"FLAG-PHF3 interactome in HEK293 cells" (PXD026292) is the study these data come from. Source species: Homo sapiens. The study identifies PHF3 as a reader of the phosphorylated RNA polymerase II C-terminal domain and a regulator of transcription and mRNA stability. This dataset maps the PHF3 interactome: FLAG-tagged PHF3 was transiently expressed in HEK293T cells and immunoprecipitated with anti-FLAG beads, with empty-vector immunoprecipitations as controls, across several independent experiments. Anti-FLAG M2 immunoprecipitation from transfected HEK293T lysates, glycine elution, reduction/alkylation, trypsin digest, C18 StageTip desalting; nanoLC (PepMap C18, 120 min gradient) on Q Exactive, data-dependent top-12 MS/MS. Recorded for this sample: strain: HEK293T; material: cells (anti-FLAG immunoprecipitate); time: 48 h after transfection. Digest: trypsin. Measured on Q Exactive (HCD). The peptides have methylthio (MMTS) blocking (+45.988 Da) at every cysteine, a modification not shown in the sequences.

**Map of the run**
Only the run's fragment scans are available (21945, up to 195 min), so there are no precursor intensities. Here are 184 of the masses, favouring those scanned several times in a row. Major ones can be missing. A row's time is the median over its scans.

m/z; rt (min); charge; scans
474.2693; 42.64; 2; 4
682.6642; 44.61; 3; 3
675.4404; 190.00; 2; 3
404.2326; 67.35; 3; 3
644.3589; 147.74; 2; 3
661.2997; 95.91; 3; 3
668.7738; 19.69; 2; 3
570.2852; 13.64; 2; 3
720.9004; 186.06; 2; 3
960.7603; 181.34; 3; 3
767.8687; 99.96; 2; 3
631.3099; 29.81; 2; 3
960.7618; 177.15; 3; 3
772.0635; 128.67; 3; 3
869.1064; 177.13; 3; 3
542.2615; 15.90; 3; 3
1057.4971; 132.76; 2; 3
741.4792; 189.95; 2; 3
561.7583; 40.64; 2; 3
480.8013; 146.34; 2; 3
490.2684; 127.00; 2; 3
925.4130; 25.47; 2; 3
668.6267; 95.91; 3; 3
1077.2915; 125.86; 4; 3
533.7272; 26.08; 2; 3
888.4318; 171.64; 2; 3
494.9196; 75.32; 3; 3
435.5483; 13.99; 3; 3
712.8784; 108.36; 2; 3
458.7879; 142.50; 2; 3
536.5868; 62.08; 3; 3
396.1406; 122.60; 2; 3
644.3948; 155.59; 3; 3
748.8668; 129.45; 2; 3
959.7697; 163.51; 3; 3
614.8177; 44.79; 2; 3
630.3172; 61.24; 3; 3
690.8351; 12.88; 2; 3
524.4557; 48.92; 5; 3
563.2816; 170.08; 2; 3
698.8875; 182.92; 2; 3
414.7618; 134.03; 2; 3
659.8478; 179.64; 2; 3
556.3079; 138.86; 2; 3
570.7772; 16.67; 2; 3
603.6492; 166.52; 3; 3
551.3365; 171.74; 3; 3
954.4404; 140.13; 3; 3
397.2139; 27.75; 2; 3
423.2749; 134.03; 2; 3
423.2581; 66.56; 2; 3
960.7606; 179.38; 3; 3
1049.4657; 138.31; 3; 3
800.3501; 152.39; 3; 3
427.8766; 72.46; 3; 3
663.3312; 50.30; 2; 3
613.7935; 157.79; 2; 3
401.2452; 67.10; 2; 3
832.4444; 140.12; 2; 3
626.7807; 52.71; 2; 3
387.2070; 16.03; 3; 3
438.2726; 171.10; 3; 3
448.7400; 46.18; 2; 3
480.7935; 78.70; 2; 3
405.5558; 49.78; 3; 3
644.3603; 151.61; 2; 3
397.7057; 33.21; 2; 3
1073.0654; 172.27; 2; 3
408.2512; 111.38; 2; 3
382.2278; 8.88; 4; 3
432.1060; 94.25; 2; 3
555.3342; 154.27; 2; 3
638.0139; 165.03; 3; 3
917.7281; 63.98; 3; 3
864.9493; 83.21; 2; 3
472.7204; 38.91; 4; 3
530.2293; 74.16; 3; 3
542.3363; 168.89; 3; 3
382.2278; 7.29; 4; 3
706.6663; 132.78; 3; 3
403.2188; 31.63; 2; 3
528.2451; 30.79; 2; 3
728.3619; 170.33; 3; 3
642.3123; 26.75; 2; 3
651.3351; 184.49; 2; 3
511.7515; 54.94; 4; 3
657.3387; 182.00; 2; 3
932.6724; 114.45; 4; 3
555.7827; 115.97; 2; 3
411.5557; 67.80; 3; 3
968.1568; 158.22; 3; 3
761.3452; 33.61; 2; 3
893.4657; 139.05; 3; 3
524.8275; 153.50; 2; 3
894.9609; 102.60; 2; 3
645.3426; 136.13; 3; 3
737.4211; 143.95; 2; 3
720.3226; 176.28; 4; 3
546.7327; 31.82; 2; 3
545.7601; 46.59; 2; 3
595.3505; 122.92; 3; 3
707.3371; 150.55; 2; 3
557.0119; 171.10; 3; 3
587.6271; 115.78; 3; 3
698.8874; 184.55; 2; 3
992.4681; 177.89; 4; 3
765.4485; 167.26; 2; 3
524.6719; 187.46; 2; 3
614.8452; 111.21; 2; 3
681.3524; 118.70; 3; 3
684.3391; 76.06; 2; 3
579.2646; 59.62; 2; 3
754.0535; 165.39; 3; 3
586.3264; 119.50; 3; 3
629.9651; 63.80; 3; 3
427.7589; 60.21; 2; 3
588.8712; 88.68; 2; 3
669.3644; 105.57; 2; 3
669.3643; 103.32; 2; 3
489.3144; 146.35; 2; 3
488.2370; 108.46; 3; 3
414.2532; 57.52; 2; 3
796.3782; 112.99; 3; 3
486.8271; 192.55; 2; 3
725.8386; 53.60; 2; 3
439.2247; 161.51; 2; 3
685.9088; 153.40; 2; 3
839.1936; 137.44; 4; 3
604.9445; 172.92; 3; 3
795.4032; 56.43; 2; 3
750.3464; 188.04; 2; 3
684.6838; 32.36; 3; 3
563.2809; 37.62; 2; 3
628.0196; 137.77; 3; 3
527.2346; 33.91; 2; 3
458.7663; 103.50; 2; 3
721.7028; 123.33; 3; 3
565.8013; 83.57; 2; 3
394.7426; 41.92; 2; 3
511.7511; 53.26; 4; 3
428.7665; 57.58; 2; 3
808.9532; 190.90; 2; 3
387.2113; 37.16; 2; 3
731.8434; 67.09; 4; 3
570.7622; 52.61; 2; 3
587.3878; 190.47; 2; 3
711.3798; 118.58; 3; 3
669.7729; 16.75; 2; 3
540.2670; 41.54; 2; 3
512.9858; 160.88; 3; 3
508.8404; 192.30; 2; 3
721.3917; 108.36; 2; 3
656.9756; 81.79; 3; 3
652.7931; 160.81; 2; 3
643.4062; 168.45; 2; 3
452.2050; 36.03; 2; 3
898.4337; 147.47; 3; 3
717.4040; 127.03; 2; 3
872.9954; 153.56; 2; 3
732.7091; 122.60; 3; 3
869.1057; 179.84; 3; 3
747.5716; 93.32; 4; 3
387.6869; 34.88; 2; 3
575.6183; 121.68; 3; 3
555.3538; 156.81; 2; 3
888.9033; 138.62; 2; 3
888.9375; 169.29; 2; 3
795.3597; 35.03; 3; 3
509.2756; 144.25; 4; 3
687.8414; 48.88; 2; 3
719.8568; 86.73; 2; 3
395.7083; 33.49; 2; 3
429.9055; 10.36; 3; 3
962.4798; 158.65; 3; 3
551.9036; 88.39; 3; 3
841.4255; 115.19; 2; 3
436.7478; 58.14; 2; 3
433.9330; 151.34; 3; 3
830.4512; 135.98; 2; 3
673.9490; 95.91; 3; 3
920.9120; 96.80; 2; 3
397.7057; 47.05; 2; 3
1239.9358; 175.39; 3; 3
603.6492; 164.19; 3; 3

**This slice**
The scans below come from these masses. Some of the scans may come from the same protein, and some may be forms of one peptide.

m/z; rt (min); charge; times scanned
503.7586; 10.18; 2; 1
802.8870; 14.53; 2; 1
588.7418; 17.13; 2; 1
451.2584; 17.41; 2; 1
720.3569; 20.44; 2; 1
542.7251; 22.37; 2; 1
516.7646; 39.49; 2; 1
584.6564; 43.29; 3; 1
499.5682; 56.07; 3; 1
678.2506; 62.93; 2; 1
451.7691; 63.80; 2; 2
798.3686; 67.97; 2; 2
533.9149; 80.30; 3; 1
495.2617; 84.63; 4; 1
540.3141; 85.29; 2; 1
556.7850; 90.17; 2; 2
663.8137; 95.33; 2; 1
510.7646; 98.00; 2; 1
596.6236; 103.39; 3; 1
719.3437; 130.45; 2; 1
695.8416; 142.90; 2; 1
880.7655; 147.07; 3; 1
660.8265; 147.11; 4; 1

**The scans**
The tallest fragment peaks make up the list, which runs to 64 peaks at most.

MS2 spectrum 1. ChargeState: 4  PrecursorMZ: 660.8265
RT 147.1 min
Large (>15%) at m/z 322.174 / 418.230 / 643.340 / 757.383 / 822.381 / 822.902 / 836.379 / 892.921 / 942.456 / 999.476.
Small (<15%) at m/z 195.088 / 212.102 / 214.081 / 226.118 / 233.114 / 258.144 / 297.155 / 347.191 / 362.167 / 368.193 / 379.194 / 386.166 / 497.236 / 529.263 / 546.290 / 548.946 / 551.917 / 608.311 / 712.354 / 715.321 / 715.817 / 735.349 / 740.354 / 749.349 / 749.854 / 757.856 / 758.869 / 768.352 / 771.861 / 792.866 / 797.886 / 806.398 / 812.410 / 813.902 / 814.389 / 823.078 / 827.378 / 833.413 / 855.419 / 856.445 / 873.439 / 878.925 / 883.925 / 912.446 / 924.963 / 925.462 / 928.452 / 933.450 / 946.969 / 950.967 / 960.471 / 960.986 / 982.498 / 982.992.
Potential peptides:
  SSGTASSVAFTPLQGLEIVNPQAAEK, carrying a calcium ion in place of two protons (+37.947 Da) at an undetermined site 40%
From: U4/U6 small nuclear ribonucleoprotein Prp31 (PRPF31, Q8WWY3), if the peptide is right
Labelled peaks:
- 214.081: b3-H2O
- 258.144: y2-H2O
- 297.155: int(PQA)
- 322.174: y6 2+
- 347.191: y3
- 368.193: int(PQAA)
- 379.194: y7 2+
- 386.166: b5-H2O
- 418.230: y4
- 497.236: int(PQAAE)
- 529.263: y5-NH3
- 546.290: y5
- 643.340: y6
- 740.354: y7-NH3
- 757.383: y7
- 813.902: y15-H2O 2+
- 856.445: y8
- 873.439: y16 2+
- 946.969: y17 2+
- 982.498: y18 2+
- 982.992: y18 2+ isotope

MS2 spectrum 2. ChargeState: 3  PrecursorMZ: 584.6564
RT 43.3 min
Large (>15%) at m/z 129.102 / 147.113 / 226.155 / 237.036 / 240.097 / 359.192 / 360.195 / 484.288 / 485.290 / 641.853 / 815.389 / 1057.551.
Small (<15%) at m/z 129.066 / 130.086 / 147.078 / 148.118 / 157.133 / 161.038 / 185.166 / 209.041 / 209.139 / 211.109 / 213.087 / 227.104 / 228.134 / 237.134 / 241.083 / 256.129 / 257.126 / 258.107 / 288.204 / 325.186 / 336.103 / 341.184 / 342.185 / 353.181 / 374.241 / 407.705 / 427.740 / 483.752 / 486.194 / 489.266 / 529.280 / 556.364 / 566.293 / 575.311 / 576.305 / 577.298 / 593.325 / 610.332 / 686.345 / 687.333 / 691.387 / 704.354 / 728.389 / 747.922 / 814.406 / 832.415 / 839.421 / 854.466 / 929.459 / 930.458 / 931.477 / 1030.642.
Potential peptides:
  EQIVPKPEEEVAQKK 90%
From: Large ribosomal subunit protein uL22 (RPL17, P18621)
Labelled peaks:
- 129.102: y1-H2O
- 130.086: y1-NH3
- 147.113: y1
- 148.118: y1 isotope
- 240.097: b2-H2O
- 241.083: b2-NH3
- 258.107: b2
- 353.181: b3-H2O
- 529.280: y9 2+
- 593.325: y10 2+
- 641.853: y11 2+
- 691.387: y12 2+
- 747.922: y13 2+
- 1057.551: y9

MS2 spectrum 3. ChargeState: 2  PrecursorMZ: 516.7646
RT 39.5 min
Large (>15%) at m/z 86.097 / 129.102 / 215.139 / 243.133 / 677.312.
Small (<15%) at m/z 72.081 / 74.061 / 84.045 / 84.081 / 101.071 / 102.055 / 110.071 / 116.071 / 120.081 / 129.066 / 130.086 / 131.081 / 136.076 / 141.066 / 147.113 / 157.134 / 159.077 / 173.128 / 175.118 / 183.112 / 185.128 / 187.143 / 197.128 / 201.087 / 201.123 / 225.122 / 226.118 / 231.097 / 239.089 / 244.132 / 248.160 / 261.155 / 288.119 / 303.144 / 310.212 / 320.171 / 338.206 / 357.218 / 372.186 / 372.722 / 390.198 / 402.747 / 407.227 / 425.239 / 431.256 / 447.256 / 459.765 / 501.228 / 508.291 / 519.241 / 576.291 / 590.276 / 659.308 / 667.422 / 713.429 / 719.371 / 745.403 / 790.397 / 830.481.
Potential peptides:
  ELLSAEENK 99%
From: SAFB-like transcription modulator (SLTM, Q9NWH9)
Labelled peaks:
- 84.045: Imm-E-H2O
- 84.081: Imm-K-NH3
- 86.097: Imm-L/I
- 102.055: a1
- 129.102: y1-H2O
- 130.086: y1-NH3
- 131.081: int(SA-CO)
- 141.066: int(SA-H2O)
- 147.113: y1
- 159.077: int(SA)
- 173.128: int(LS-CO)
- 183.112: int(LS-H2O)
- 201.087: int(AE)
- 201.123: int(LS)
- 215.139: a2
- 225.122: b2-H2O
- 243.133: b2
- 244.132: y2-NH3
- 261.155: y2
- 288.119: int(SAE)
- 338.206: b3-H2O
- 372.186: y3-H2O
- 390.198: y3
- 425.239: b4-H2O
- 501.228: y4-H2O
- 519.241: y4
- 590.276: y5
- 677.312: y6
- 790.397: y7

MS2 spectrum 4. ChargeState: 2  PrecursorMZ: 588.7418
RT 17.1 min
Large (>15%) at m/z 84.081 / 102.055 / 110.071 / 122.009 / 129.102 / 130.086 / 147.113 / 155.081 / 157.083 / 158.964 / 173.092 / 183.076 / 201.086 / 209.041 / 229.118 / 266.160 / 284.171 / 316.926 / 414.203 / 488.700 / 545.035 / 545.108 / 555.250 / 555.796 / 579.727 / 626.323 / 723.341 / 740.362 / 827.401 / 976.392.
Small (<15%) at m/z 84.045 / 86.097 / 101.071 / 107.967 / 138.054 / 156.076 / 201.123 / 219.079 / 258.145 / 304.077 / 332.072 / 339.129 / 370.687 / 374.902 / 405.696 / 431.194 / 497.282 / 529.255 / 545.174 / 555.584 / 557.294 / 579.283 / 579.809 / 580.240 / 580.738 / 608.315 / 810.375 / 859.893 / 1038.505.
Potential peptides:
  EACSNENVHK 99%
From: RNA-binding protein FXR2 (FXR2, P51116)
Labelled peaks:
- 84.045: Imm-E-H2O
- 84.081: Imm-K-NH3
- 102.055: a1
- 110.071: Imm-H
- 129.102: y1-H2O
- 130.086: y1-NH3
- 147.113: y1
- 173.092: a2
- 183.076: b2-H2O
- 201.086: b2
- 266.160: y2-H2O
- 284.171: y2
- 332.072: b3-H2O
- 370.687: y6 2+
- 414.203: y7 2+
- 488.700: y8 2+
- 497.282: y4
- 608.315: y5-H2O
- 626.323: y5
- 723.341: y6-NH3
- 740.362: y6
- 810.375: y7-NH3
- 827.401: y7
- 976.392: y8

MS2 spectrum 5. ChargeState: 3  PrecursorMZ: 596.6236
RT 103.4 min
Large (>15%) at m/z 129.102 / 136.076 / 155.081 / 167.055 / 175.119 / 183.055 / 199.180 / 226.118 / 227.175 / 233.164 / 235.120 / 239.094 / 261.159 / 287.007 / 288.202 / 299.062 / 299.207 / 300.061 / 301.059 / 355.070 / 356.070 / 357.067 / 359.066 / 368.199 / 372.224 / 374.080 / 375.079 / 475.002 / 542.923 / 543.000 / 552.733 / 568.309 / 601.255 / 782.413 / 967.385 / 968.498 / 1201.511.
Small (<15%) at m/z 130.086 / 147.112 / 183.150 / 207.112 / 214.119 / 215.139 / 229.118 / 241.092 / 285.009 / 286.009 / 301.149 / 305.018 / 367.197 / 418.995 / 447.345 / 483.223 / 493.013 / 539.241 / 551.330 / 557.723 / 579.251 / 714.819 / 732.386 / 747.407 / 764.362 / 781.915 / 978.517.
Potential peptides:
  IFVGGIPHNCGETELR 90%
From: DAZ-associated protein 1 (DAZAP1, Q96EP5)
Labelled peaks:
- 175.119: y1
- 214.119: int(VGG)
- 233.164: a2
- 261.159: b2
- 288.202: y2
- 552.733: y9 2+
- 601.255: y10 2+
- 714.819: y13 2+
- 764.362: y14 2+
- 967.385: y8
- 1201.511: y10

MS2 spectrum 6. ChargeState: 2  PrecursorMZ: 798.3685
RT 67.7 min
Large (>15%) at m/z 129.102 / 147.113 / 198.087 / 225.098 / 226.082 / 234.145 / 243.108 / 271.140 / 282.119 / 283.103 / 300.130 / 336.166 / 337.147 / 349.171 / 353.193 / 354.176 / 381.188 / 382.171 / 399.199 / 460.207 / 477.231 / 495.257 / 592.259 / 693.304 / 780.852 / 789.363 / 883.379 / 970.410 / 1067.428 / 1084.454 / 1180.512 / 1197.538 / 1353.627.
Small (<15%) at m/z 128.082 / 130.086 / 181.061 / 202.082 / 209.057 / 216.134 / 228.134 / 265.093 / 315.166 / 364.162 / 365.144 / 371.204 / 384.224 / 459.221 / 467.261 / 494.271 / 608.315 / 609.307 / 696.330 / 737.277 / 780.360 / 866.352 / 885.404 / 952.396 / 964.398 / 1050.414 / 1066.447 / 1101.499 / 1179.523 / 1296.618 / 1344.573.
Potential peptides: no peptide assigned

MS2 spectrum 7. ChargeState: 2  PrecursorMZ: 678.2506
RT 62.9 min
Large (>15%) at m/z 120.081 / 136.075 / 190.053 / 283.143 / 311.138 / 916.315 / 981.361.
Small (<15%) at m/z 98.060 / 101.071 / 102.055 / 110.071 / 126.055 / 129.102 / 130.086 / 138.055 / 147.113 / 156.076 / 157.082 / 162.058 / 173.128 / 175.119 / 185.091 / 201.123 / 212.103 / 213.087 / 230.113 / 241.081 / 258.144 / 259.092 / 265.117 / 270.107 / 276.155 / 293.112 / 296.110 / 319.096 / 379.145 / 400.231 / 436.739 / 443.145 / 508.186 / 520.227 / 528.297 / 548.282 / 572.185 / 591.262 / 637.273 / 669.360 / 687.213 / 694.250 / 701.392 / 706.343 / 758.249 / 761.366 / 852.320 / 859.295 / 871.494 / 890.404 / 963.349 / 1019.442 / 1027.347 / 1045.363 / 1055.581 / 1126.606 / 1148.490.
Potential peptides:
  FYEGTADEM[Oxidation]CK 99%
From: Hydroxyacylglutathione hydrolase, mitochondrial (HAGH, Q16775)
Labelled peaks:
- 102.055: Imm-E
- 120.081: Imm-F
- 129.102: y1-H2O
- 130.086: y1-NH3
- 136.075: Imm-Y
- 147.113: y1
- 212.103: int(GTA-H2O)
- 230.113: int(GTA)
- 265.117: int(YE-CO)
- 283.143: a2
- 293.112: int(YE)
- 296.110: y2
- 311.138: b2
- 379.145: y3-CH4SO
- 443.145: y3
- 508.186: y4-CH4SO
- 572.185: y4
- 687.213: y5
- 694.250: y6-CH4SO
- 758.249: y6
- 852.320: y8-CH4SO
- 859.295: y7
- 916.315: y8
- 981.361: y9-CH4SO
- 1027.347: y9-H2O
- 1045.363: y9

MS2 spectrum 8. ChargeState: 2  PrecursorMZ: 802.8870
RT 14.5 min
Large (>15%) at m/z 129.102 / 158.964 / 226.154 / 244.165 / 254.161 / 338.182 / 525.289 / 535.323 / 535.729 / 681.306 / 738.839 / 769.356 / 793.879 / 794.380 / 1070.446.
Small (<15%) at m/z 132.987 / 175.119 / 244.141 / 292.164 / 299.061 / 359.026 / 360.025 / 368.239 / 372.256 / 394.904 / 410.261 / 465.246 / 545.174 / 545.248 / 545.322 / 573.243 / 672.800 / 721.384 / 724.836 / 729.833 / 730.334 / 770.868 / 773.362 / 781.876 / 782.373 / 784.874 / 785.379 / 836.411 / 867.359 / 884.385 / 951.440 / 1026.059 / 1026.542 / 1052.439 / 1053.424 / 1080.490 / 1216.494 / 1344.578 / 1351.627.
Potential peptides:
  RPRDEDDADYKPK 99%
From: DNA topoisomerase 1 (TOP1, P11387)
Labelled peaks:
- 129.102: y1-H2O
- 226.154: y2-H2O
- 244.165: y2
- 254.161: b2
- 292.164: int(YK)
- 372.256: y3
- 410.261: b3
- 525.289: b4
- 535.323: y4
- 535.729: b9 2+
- 681.306: b11 2+
- 721.384: y6
- 724.836: y12 2+
- 729.833: b12 2+
- 730.334: b12 2+ isotope
- 769.356: b6
- 793.879: precursor-H2O 2+
- 794.380: precursor-NH3 2+
- 836.411: y7
- 867.359: b7-NH3
- 884.385: b7
- 951.440: y8
- 1052.439: b9-H2O
- 1053.424: b9-NH3
- 1070.446: b9
- 1080.490: y9
- 1216.494: b10-NH3
- 1344.578: b11-NH3

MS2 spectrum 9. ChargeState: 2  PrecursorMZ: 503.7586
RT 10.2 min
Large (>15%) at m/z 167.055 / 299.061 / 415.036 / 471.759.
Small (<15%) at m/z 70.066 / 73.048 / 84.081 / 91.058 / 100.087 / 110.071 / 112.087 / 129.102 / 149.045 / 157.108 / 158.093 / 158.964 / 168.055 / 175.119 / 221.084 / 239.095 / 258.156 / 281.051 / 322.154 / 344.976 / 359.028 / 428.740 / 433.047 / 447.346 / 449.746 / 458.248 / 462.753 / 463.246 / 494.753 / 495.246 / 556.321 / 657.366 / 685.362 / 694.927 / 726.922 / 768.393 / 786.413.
Potential peptides:
  RTGIQEM[Oxidation]R 90%
From: Splicing factor 3B subunit 2 (SF3B2, Q13435)
Labelled peaks:
- 112.087: Imm-R-NH3
- 157.108: y1-H2O
- 158.093: y1-NH3
- 175.119: y1
- 258.156: b2
- 322.154: y2
- 471.759: precursor-CH4SO 2+
- 494.753: precursor-H2O 2+
- 495.246: precursor-NH3 2+
- 556.321: b5
- 657.366: a6
- 685.362: b6
- 786.413: y7-CH4SO

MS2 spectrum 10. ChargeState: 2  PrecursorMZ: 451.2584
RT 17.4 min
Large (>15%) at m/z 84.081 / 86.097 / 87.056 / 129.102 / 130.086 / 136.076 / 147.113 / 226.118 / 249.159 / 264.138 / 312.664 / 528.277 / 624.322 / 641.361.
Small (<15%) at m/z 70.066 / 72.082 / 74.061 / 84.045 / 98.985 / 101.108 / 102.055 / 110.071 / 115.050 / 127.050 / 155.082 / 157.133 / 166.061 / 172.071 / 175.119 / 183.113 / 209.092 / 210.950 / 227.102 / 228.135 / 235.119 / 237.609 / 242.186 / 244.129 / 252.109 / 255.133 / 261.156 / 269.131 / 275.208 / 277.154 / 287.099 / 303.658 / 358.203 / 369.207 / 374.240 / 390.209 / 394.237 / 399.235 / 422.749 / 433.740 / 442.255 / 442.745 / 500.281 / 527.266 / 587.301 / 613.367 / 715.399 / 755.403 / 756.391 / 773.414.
Potential peptides:
  RIEELNK 50%
From: Metastasis-associated protein MTA2 (MTA2, O94776) (or a close relative), if the peptide is right
Labelled peaks:
- 84.045: Imm-E-H2O
- 84.081: Imm-K-NH3
- 86.097: Imm-L/I
- 87.056: Imm-N
- 101.108: Imm-K
- 102.055: Imm-E
- 129.102: y1-H2O
- 130.086: y1-NH3
- 147.113: y1
- 244.129: y2-NH3
- 261.156: y2
- 374.240: y3
- 399.235: b3
- 442.255: precursor-H2O 2+
- 442.745: precursor-NH3 2+
- 500.281: a4
- 528.277: b4
- 613.367: a5
- 641.361: b5
- 755.403: b6

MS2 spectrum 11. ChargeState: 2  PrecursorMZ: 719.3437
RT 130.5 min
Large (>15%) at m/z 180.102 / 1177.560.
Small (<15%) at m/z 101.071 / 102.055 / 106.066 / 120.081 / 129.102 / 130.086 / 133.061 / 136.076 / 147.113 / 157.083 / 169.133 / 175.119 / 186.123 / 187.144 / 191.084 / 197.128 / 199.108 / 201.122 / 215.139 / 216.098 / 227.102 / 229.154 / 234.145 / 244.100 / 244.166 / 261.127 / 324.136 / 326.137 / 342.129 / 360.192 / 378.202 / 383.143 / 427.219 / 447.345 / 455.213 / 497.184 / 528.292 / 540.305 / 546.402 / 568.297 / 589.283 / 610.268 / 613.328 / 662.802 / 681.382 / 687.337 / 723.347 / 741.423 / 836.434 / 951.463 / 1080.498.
Potential peptides:
  IM[Oxidation]PEDIIINCSK 99%
From: DNA topoisomerase 1 (TOP1, P11387)
Labelled peaks:
- 102.055: Imm-E
- 129.102: y1-H2O
- 130.086: y1-NH3
- 147.113: y1
- 197.128: b2-CH4SO
- 234.145: y2
- 261.127: b2
- 342.129: int(PED)
- 383.143: y3
- 455.213: int(PEDI)
- 497.184: y4
- 568.297: int(PEDII)
- 589.283: y10 2+
- 610.268: y5
- 662.802: y11 2+
- 681.382: int(PEDIII)
- 723.347: y6
- 836.434: y7
- 951.463: y8
- 1080.498: y9
- 1177.560: y10

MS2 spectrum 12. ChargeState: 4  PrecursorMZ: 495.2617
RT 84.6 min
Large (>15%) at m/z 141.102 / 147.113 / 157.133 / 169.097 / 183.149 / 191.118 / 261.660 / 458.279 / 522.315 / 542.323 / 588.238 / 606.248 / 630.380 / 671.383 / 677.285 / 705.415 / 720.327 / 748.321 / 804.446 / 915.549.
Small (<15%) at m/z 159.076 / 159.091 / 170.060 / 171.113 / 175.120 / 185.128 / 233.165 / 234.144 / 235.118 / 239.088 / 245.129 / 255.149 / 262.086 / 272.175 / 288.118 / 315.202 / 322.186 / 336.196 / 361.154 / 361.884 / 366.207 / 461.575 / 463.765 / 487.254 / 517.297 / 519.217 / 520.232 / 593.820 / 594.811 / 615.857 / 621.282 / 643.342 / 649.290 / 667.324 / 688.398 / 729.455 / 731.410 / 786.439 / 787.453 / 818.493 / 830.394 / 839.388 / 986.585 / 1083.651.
Potential peptides:
  CRVNSAAFPAPIEKTISK 99%
Labelled peaks:
- 141.102: int(PA-CO)
- 147.113: y1
- 159.076: int(SA)
- 169.097: int(PA)
- 234.144: y2
- 245.129: int(FP)
- 361.884: y10 3+
- 458.279: y8 2+
- 519.217: b4
- 542.323: y10 2+
- 588.238: b5-H2O
- 606.248: b5
- 615.857: y11 2+
- 649.290: a6
- 677.285: b6
- 705.415: y6
- 720.327: a7
- 748.321: b7
- 818.493: y7
- 915.549: y8
- 986.585: y9

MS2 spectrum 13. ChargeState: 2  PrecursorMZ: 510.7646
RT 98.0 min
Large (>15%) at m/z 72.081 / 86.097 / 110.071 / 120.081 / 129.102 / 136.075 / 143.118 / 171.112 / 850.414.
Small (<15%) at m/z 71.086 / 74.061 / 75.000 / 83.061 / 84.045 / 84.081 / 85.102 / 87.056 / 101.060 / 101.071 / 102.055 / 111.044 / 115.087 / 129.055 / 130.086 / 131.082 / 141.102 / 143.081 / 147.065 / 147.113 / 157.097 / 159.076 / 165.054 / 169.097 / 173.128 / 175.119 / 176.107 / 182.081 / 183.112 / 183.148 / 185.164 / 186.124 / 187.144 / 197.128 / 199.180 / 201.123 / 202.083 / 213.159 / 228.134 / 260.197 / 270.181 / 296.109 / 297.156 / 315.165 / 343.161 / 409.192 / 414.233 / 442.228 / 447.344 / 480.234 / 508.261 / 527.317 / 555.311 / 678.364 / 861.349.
Potential peptides:
  AVGDGIVLCK 99%
From: Plastin-3 (PLS3, P13797) (or a close relative)
Labelled peaks:
- 72.081: Imm-V
- 84.081: Imm-K-NH3
- 86.097: Imm-L/I
- 129.102: y1-H2O
- 130.086: y1-NH3
- 143.118: a2
- 147.113: y1
- 157.097: int(VG)
- 171.112: b2
- 185.164: int(IV-CO)
- 213.159: int(IV)
- 228.134: b3
- 270.181: int(GIV)
- 296.109: y2
- 315.165: a4
- 343.161: b4
- 409.192: y3
- 508.261: y4
- 678.364: y6
- 850.414: y8

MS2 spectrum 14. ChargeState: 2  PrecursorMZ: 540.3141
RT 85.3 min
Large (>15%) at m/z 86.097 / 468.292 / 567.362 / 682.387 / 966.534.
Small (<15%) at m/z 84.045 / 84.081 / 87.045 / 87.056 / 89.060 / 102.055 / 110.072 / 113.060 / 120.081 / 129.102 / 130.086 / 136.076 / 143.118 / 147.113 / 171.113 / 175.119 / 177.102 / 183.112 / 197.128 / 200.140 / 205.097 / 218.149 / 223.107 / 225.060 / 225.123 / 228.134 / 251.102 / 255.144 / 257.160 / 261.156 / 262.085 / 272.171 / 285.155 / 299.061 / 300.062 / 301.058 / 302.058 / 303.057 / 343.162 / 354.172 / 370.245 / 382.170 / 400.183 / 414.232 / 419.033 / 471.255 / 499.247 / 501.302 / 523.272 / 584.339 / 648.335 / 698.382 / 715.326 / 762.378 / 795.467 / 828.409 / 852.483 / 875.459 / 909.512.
Potential peptides:
  IGGGIDVPVPR 99%
From: Far upstream element-binding protein 2 (KHSRP, Q92945)
Labelled peaks:
- 86.097: Imm-L/I
- 143.118: a2
- 171.113: b2
- 175.119: y1
- 197.128: int(VP)
- 200.140: a3
- 228.134: b3
- 255.144: y2-NH3
- 257.160: a4
- 272.171: y2
- 285.155: b4
- 343.162: int(GGID)
- 468.292: y4
- 567.362: y5
- 682.387: y6
- 795.467: y7
- 909.512: y9
- 966.534: y10

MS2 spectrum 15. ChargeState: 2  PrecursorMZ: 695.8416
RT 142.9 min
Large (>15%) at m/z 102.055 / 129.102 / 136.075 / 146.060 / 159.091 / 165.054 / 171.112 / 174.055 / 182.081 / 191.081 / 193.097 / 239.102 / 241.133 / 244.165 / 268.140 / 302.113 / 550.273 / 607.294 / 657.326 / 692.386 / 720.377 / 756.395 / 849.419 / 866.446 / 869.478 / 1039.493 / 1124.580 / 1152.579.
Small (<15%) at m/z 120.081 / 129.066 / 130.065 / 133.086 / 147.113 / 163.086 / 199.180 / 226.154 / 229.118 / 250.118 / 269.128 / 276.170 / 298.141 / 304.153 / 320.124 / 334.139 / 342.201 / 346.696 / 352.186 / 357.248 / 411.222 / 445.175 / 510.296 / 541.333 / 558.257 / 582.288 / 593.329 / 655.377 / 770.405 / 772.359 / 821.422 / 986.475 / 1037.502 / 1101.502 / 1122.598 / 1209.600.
Potential peptides: unidentified
A peptide near this m/z would explain some peaks: M[Oxidation]PAEIVVLLDSEDNPSLPK (3+, m/z 695.03): y1 147.113, y2 244.165, y3 357.248, b4 445.175, y5 541.333, b5 558.257, y6 655.377, b6 657.326, b7 756.395, y7 770.405, b8 869.478, y9 986.475, y10 1101.502

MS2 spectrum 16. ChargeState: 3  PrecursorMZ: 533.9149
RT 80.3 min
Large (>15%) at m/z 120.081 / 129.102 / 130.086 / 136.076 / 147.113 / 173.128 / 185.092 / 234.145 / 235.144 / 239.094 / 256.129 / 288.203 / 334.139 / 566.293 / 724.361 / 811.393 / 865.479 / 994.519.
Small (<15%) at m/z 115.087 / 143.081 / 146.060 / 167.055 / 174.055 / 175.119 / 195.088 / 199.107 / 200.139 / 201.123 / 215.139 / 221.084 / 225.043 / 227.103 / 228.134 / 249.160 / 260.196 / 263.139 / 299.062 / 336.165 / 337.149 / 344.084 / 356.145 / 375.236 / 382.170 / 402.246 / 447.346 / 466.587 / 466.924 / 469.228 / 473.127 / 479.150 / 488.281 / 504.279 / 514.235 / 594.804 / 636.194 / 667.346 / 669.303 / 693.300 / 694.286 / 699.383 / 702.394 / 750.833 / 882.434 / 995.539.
Potential peptides:
  VYCGHEYTINNLK 99%
From: Hydroxyacylglutathione hydrolase, mitochondrial (HAGH, Q16775)
Labelled peaks:
- 129.102: y1-H2O
- 130.086: y1-NH3
- 136.076: Imm-Y
- 147.113: y1
- 235.144: a2
- 260.196: y2
- 263.139: b2
- 344.084: int(CGH)
- 473.127: int(CGHE)
- 488.281: y4
- 566.293: y9 2+
- 594.804: y10 2+
- 669.303: y11 2+
- 750.833: y12 2+
- 865.479: y7
- 994.519: y8

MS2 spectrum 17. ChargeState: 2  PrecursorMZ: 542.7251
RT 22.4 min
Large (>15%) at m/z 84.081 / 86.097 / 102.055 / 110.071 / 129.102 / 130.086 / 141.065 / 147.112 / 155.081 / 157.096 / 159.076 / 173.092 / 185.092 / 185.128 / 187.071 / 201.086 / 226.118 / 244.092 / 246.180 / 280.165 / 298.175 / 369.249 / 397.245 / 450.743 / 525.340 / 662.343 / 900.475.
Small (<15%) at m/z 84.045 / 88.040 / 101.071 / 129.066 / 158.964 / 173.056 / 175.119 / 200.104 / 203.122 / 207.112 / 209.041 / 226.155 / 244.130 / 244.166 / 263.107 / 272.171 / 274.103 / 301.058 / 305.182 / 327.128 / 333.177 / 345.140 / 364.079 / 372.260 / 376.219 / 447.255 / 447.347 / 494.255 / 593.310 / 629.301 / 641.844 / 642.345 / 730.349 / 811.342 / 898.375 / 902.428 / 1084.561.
Potential peptides:
  ADSCSQAAGTK 99%
From: Splicing factor, arginine/serine-rich 19 (SCAF1, Q9H7N4)
Labelled peaks:
- 84.045: Imm-Q-NH3
- 84.081: Imm-K-NH3
- 88.040: Imm-D
- 101.071: Imm-Q
- 129.102: y1-H2O
- 130.086: y1-NH3
- 147.112: y1
- 159.076: a2
- 187.071: b2
- 274.103: b3
- 305.182: y3
- 376.219: y4
- 447.255: y5
- 662.343: y7
- 811.342: y8
- 898.375: y9

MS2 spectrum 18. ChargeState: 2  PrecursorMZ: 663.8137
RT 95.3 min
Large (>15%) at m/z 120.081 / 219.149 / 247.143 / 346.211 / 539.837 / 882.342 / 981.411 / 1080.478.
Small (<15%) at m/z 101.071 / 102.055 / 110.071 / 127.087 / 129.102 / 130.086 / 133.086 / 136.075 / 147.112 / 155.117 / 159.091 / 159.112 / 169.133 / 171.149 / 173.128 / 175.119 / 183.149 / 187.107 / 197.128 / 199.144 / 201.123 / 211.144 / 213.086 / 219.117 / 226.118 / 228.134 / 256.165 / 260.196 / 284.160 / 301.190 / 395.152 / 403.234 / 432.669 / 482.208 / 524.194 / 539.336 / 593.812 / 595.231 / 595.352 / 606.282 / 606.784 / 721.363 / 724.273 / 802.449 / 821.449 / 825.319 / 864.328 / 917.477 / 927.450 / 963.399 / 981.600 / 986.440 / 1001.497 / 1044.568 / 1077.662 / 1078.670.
Potential peptides:
  VFVVGTEAEACR 99%
From: Splicing factor, arginine/serine-rich 19 (SCAF1, Q9H7N4)
Labelled peaks:
- 102.055: Imm-E
- 120.081: Imm-F
- 171.149: int(VV-CO)
- 175.119: y1
- 199.144: int(VV)
- 219.149: a2
- 247.143: b2
- 256.165: int(VVG)
- 346.211: b3
- 395.152: y3
- 403.234: int(FVVG)
- 432.669: y8-H2O 2+
- 482.208: y9-H2O 2+
- 524.194: y4
- 595.231: y5
- 724.273: y6
- 825.319: y7
- 864.328: y8-H2O
- 882.342: y8
- 963.399: y9-H2O
- 981.411: y9
- 1080.478: y10

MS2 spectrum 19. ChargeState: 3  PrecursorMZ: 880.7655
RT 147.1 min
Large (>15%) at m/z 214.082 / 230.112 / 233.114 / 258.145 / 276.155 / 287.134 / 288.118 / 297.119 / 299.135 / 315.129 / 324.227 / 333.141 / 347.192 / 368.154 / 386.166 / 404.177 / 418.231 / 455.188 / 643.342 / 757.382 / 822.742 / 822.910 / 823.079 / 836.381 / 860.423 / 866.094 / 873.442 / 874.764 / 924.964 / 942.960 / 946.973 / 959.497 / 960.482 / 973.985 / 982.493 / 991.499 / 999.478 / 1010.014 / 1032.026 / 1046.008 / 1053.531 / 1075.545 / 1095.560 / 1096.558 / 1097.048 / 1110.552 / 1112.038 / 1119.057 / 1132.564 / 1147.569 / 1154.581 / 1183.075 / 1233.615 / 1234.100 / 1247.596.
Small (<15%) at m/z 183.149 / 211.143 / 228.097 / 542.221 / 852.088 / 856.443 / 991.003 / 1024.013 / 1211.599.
Potential peptides:
  SSGTASSVAFTPLQGLEIVNPQAAEK with a calcium ion in place of two protons (+37.947 Da); the site is not settled 90%
From: U4/U6 small nuclear ribonucleoprotein Prp31 (PRPF31, Q8WWY3)
Labelled peaks:
- 183.149: int(PL-CO)
- 211.143: int(PL)
- 214.082: b3-H2O
- 230.112: int(GTA)
- 258.145: y2-H2O
- 276.155: y2
- 315.129: b4-H2O
- 333.141: b4
- 347.192: y3
- 386.166: b5-H2O
- 404.177: b5
- 418.231: y4
- 643.342: y6
- 757.382: y7
- 822.742: y24 3+
- 822.910: y15 2+
- 823.079: y24 3+ isotope
- 856.443: y8
- 873.442: y16 2+
- 874.764: precursor-H2O 3+
- 946.973: y17 2+
- 973.985: y18-NH3 2+
- 982.493: y18 2+
- 1032.026: y19 2+
- 1075.545: y20 2+
- 1110.552: y21-NH3 2+
- 1119.057: y21 2+
- 1154.581: y22 2+
- 1233.615: y24 2+

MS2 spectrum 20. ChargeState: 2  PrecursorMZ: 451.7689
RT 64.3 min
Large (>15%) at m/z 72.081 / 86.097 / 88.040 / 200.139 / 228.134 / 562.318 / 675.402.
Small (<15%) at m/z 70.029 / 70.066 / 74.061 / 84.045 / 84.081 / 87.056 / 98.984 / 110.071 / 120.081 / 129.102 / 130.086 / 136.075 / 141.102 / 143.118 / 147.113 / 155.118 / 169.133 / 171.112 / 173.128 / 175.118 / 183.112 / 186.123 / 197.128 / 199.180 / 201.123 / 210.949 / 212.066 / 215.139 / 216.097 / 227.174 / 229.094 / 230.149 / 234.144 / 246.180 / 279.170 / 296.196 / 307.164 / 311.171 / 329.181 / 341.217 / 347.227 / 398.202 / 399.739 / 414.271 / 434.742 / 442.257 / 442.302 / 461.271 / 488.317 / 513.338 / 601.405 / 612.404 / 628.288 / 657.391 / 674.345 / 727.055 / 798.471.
Potential peptides:
  NIITNLSK 99%
From: DNA topoisomerase 1 (TOP1, P11387)
Labelled peaks:
- 74.061: Imm-T
- 84.081: Imm-K-NH3
- 86.097: Imm-L/I
- 87.056: a1
- 129.102: y1-H2O
- 130.086: y1-NH3
- 147.113: y1
- 173.128: int(LS-CO)
- 183.112: int(LS-H2O)
- 197.128: int(IT-H2O)
- 199.180: int(II-CO)
- 200.139: a2
- 201.123: int(LS)
- 215.139: int(IT)
- 216.097: int(TN)
- 227.174: int(II)
- 228.134: b2
- 234.144: y2
- 311.171: int(ITN-H2O)
- 329.181: int(ITN)
- 341.217: b3
- 347.227: y3
- 461.271: y4
- 562.318: y5
- 657.391: y6-H2O
- 675.402: y6

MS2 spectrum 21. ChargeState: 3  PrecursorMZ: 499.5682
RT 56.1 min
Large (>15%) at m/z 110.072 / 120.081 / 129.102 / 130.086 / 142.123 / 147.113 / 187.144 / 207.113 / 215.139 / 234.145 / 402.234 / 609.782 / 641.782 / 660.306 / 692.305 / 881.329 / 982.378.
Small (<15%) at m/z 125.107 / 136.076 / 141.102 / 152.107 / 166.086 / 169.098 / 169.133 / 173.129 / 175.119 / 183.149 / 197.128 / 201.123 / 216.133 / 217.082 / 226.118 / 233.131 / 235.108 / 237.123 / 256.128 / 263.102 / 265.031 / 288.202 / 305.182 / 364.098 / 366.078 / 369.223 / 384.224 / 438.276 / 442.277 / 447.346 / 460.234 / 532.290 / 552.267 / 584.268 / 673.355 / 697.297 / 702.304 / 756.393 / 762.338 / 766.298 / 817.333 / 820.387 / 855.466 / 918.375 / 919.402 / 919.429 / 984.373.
Potential peptides:
  LTDCVVM[Oxidation]RDPASK 99%
From: Heterogeneous nuclear ribonucleoproteins A2/B1 (HNRNPA2B1, P22626)
Labelled peaks:
- 129.102: y1-H2O
- 130.086: y1-NH3
- 141.102: int(PA-CO)
- 147.113: y1
- 169.098: int(PA)
- 187.144: a2
- 197.128: b2-H2O
- 215.139: b2
- 216.133: y2-H2O
- 217.082: int(TD)
- 234.145: y2
- 256.128: int(PAS)
- 265.031: int(DC)
- 305.182: y3
- 364.098: int(DCV)
- 366.078: int(TDC)
- 384.224: y4-H2O
- 402.234: y4
- 460.234: y8 2+
- 552.267: y10-CH4SO 2+
- 584.268: y10 2+
- 609.782: y11-CH4SO 2+
- 641.782: y11 2+
- 660.306: y12-CH4SO 2+
- 692.305: y12 2+
- 756.393: y7-CH4SO
- 855.466: y8-CH4SO

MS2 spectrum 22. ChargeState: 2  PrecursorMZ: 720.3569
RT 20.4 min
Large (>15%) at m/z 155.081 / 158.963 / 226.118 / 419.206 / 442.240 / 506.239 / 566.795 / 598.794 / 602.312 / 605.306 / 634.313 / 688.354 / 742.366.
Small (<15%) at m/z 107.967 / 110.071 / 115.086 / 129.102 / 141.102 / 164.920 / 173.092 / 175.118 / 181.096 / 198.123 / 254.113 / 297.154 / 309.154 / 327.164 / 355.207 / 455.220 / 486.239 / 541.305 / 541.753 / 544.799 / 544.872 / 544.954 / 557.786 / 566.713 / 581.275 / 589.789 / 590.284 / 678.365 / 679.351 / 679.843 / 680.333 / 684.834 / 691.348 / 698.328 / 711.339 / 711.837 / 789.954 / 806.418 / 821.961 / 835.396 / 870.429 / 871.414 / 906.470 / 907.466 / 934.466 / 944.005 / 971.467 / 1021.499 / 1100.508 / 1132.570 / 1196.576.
Potential peptides:
  ATAPQTQHVSPM[Oxidation]R 99%
From: Elongation factor 1-delta (EEF1D, P29692)
Labelled peaks:
- 110.071: Imm-H
- 155.081: b2-H2O
- 173.092: b2
- 175.118: y1
- 226.118: b3-H2O
- 297.154: int(APQ)
- 309.154: int(PQT-H2O)
- 327.164: int(PQT)
- 355.207: y3-CH4SO
- 419.206: y3
- 442.240: y4-CH4SO
- 486.239: y8 2+
- 506.239: y4
- 541.305: y5-CH4SO
- 541.753: y9-NH3 2+
- 566.795: y10-CH4SO 2+
- 589.789: y10-H2O 2+
- 590.284: y10-NH3 2+
- 598.794: y10 2+
- 602.312: y11-CH4SO 2+
- 605.306: y5
- 634.313: y11 2+
- 678.365: y6-CH4SO
- 680.333: b7-H2O
- 684.834: y12 2+
- 688.354: precursor-CH4SO 2+
- 691.348: int(PQTQHV)
- 711.339: precursor-H2O 2+
- 711.837: precursor-NH3 2+
- 742.366: y6
- 835.396: b8
- 870.429: y7
- 907.466: y8-CH4SO
- 934.466: b9
- 971.467: y8
- 1021.499: b10
- 1196.576: y10

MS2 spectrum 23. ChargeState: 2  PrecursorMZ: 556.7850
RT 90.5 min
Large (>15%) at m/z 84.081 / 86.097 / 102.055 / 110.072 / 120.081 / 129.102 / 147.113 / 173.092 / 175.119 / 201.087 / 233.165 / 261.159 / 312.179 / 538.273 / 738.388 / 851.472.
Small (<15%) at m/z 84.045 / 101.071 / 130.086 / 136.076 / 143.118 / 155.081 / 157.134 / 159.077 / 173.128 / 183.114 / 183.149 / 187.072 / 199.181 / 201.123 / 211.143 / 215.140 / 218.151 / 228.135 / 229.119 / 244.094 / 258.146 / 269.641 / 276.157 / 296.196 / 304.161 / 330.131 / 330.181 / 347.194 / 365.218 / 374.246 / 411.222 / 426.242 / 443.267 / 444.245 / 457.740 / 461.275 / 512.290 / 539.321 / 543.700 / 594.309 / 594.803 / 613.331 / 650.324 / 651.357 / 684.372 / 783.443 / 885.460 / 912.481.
Potential peptides:
  AEEVATFFAK 99%
From: DNA topoisomerase 1 (TOP1, P11387)
Labelled peaks:
- 84.045: Imm-E-H2O
- 84.081: Imm-K-NH3
- 102.055: Imm-E
- 120.081: Imm-F
- 129.102: y1-H2O
- 130.086: y1-NH3
- 147.113: y1
- 173.092: a2
- 201.087: b2
- 201.123: y2-NH3
- 218.151: y2
- 330.131: b3
- 365.218: y3
- 512.290: y4
- 613.331: y5
- 684.372: y6
- 783.443: y7
- 912.481: y8

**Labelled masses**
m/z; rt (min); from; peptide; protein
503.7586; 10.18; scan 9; RTGIQEM[Oxidation]R; SF3B2
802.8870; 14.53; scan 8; RPRDEDDADYKPK; TOP1
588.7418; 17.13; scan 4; EACSNENVHK; FXR2
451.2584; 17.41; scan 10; RIEELNK (only a guess); MTA2 (or a close relative), if the peptide is right
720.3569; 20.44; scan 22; ATAPQTQHVSPM[Oxidation]R; EEF1D
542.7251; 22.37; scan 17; ADSCSQAAGTK; SCAF1
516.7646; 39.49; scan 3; ELLSAEENK; SLTM
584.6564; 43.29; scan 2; EQIVPKPEEEVAQKK; RPL17
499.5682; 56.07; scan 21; LTDCVVM[Oxidation]RDPASK; HNRNPA2B1
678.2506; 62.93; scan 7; FYEGTADEM[Oxidation]CK; HAGH
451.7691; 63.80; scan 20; NIITNLSK; TOP1
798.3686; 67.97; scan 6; not assigned; -
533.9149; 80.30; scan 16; VYCGHEYTINNLK; HAGH
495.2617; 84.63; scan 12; CRVNSAAFPAPIEKTISK; -
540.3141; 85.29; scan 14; IGGGIDVPVPR; KHSRP
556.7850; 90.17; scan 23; AEEVATFFAK; TOP1
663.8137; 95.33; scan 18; VFVVGTEAEACR; SCAF1
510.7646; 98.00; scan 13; AVGDGIVLCK; PLS3 (or a close relative)
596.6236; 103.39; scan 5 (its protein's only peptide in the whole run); IFVGGIPHNCGETELR; DAZAP1 (rests on one peptide)
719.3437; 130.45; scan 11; IM[Oxidation]PEDIIINCSK; TOP1
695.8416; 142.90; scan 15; not assigned; -
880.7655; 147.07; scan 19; SSGTASSVAFTPLQGLEIVNPQAAEK plus a calcium ion in place of two protons (+37.947 Da), site not determined; PRPF31
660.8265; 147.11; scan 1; SSGTASSVAFTPLQGLEIVNPQAAEK with a calcium ion in place of two protons (+37.947 Da) (unlocalised) (only a guess); PRPF31, if the peptide is right

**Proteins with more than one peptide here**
- Scans 7 and 16: 2 peptides of Hydroxyacylglutathione hydrolase, mitochondrial (HAGH, Q16775). These scans cover residues 192-202 and 217-229 of its 308 residues.
- Scans 8, 11, 20 and 23: 4 peptides of DNA topoisomerase 1 (TOP1, P11387). These scans cover residues 138-150, 253-262, 292-299 and 377-388 of its 765 residues.
- Scans 17 and 18: 2 peptides of Splicing factor, arginine/serine-rich 19 (SCAF1, Q9H7N4). These scans cover residues 352-363 and 947-957 of its 1312 residues.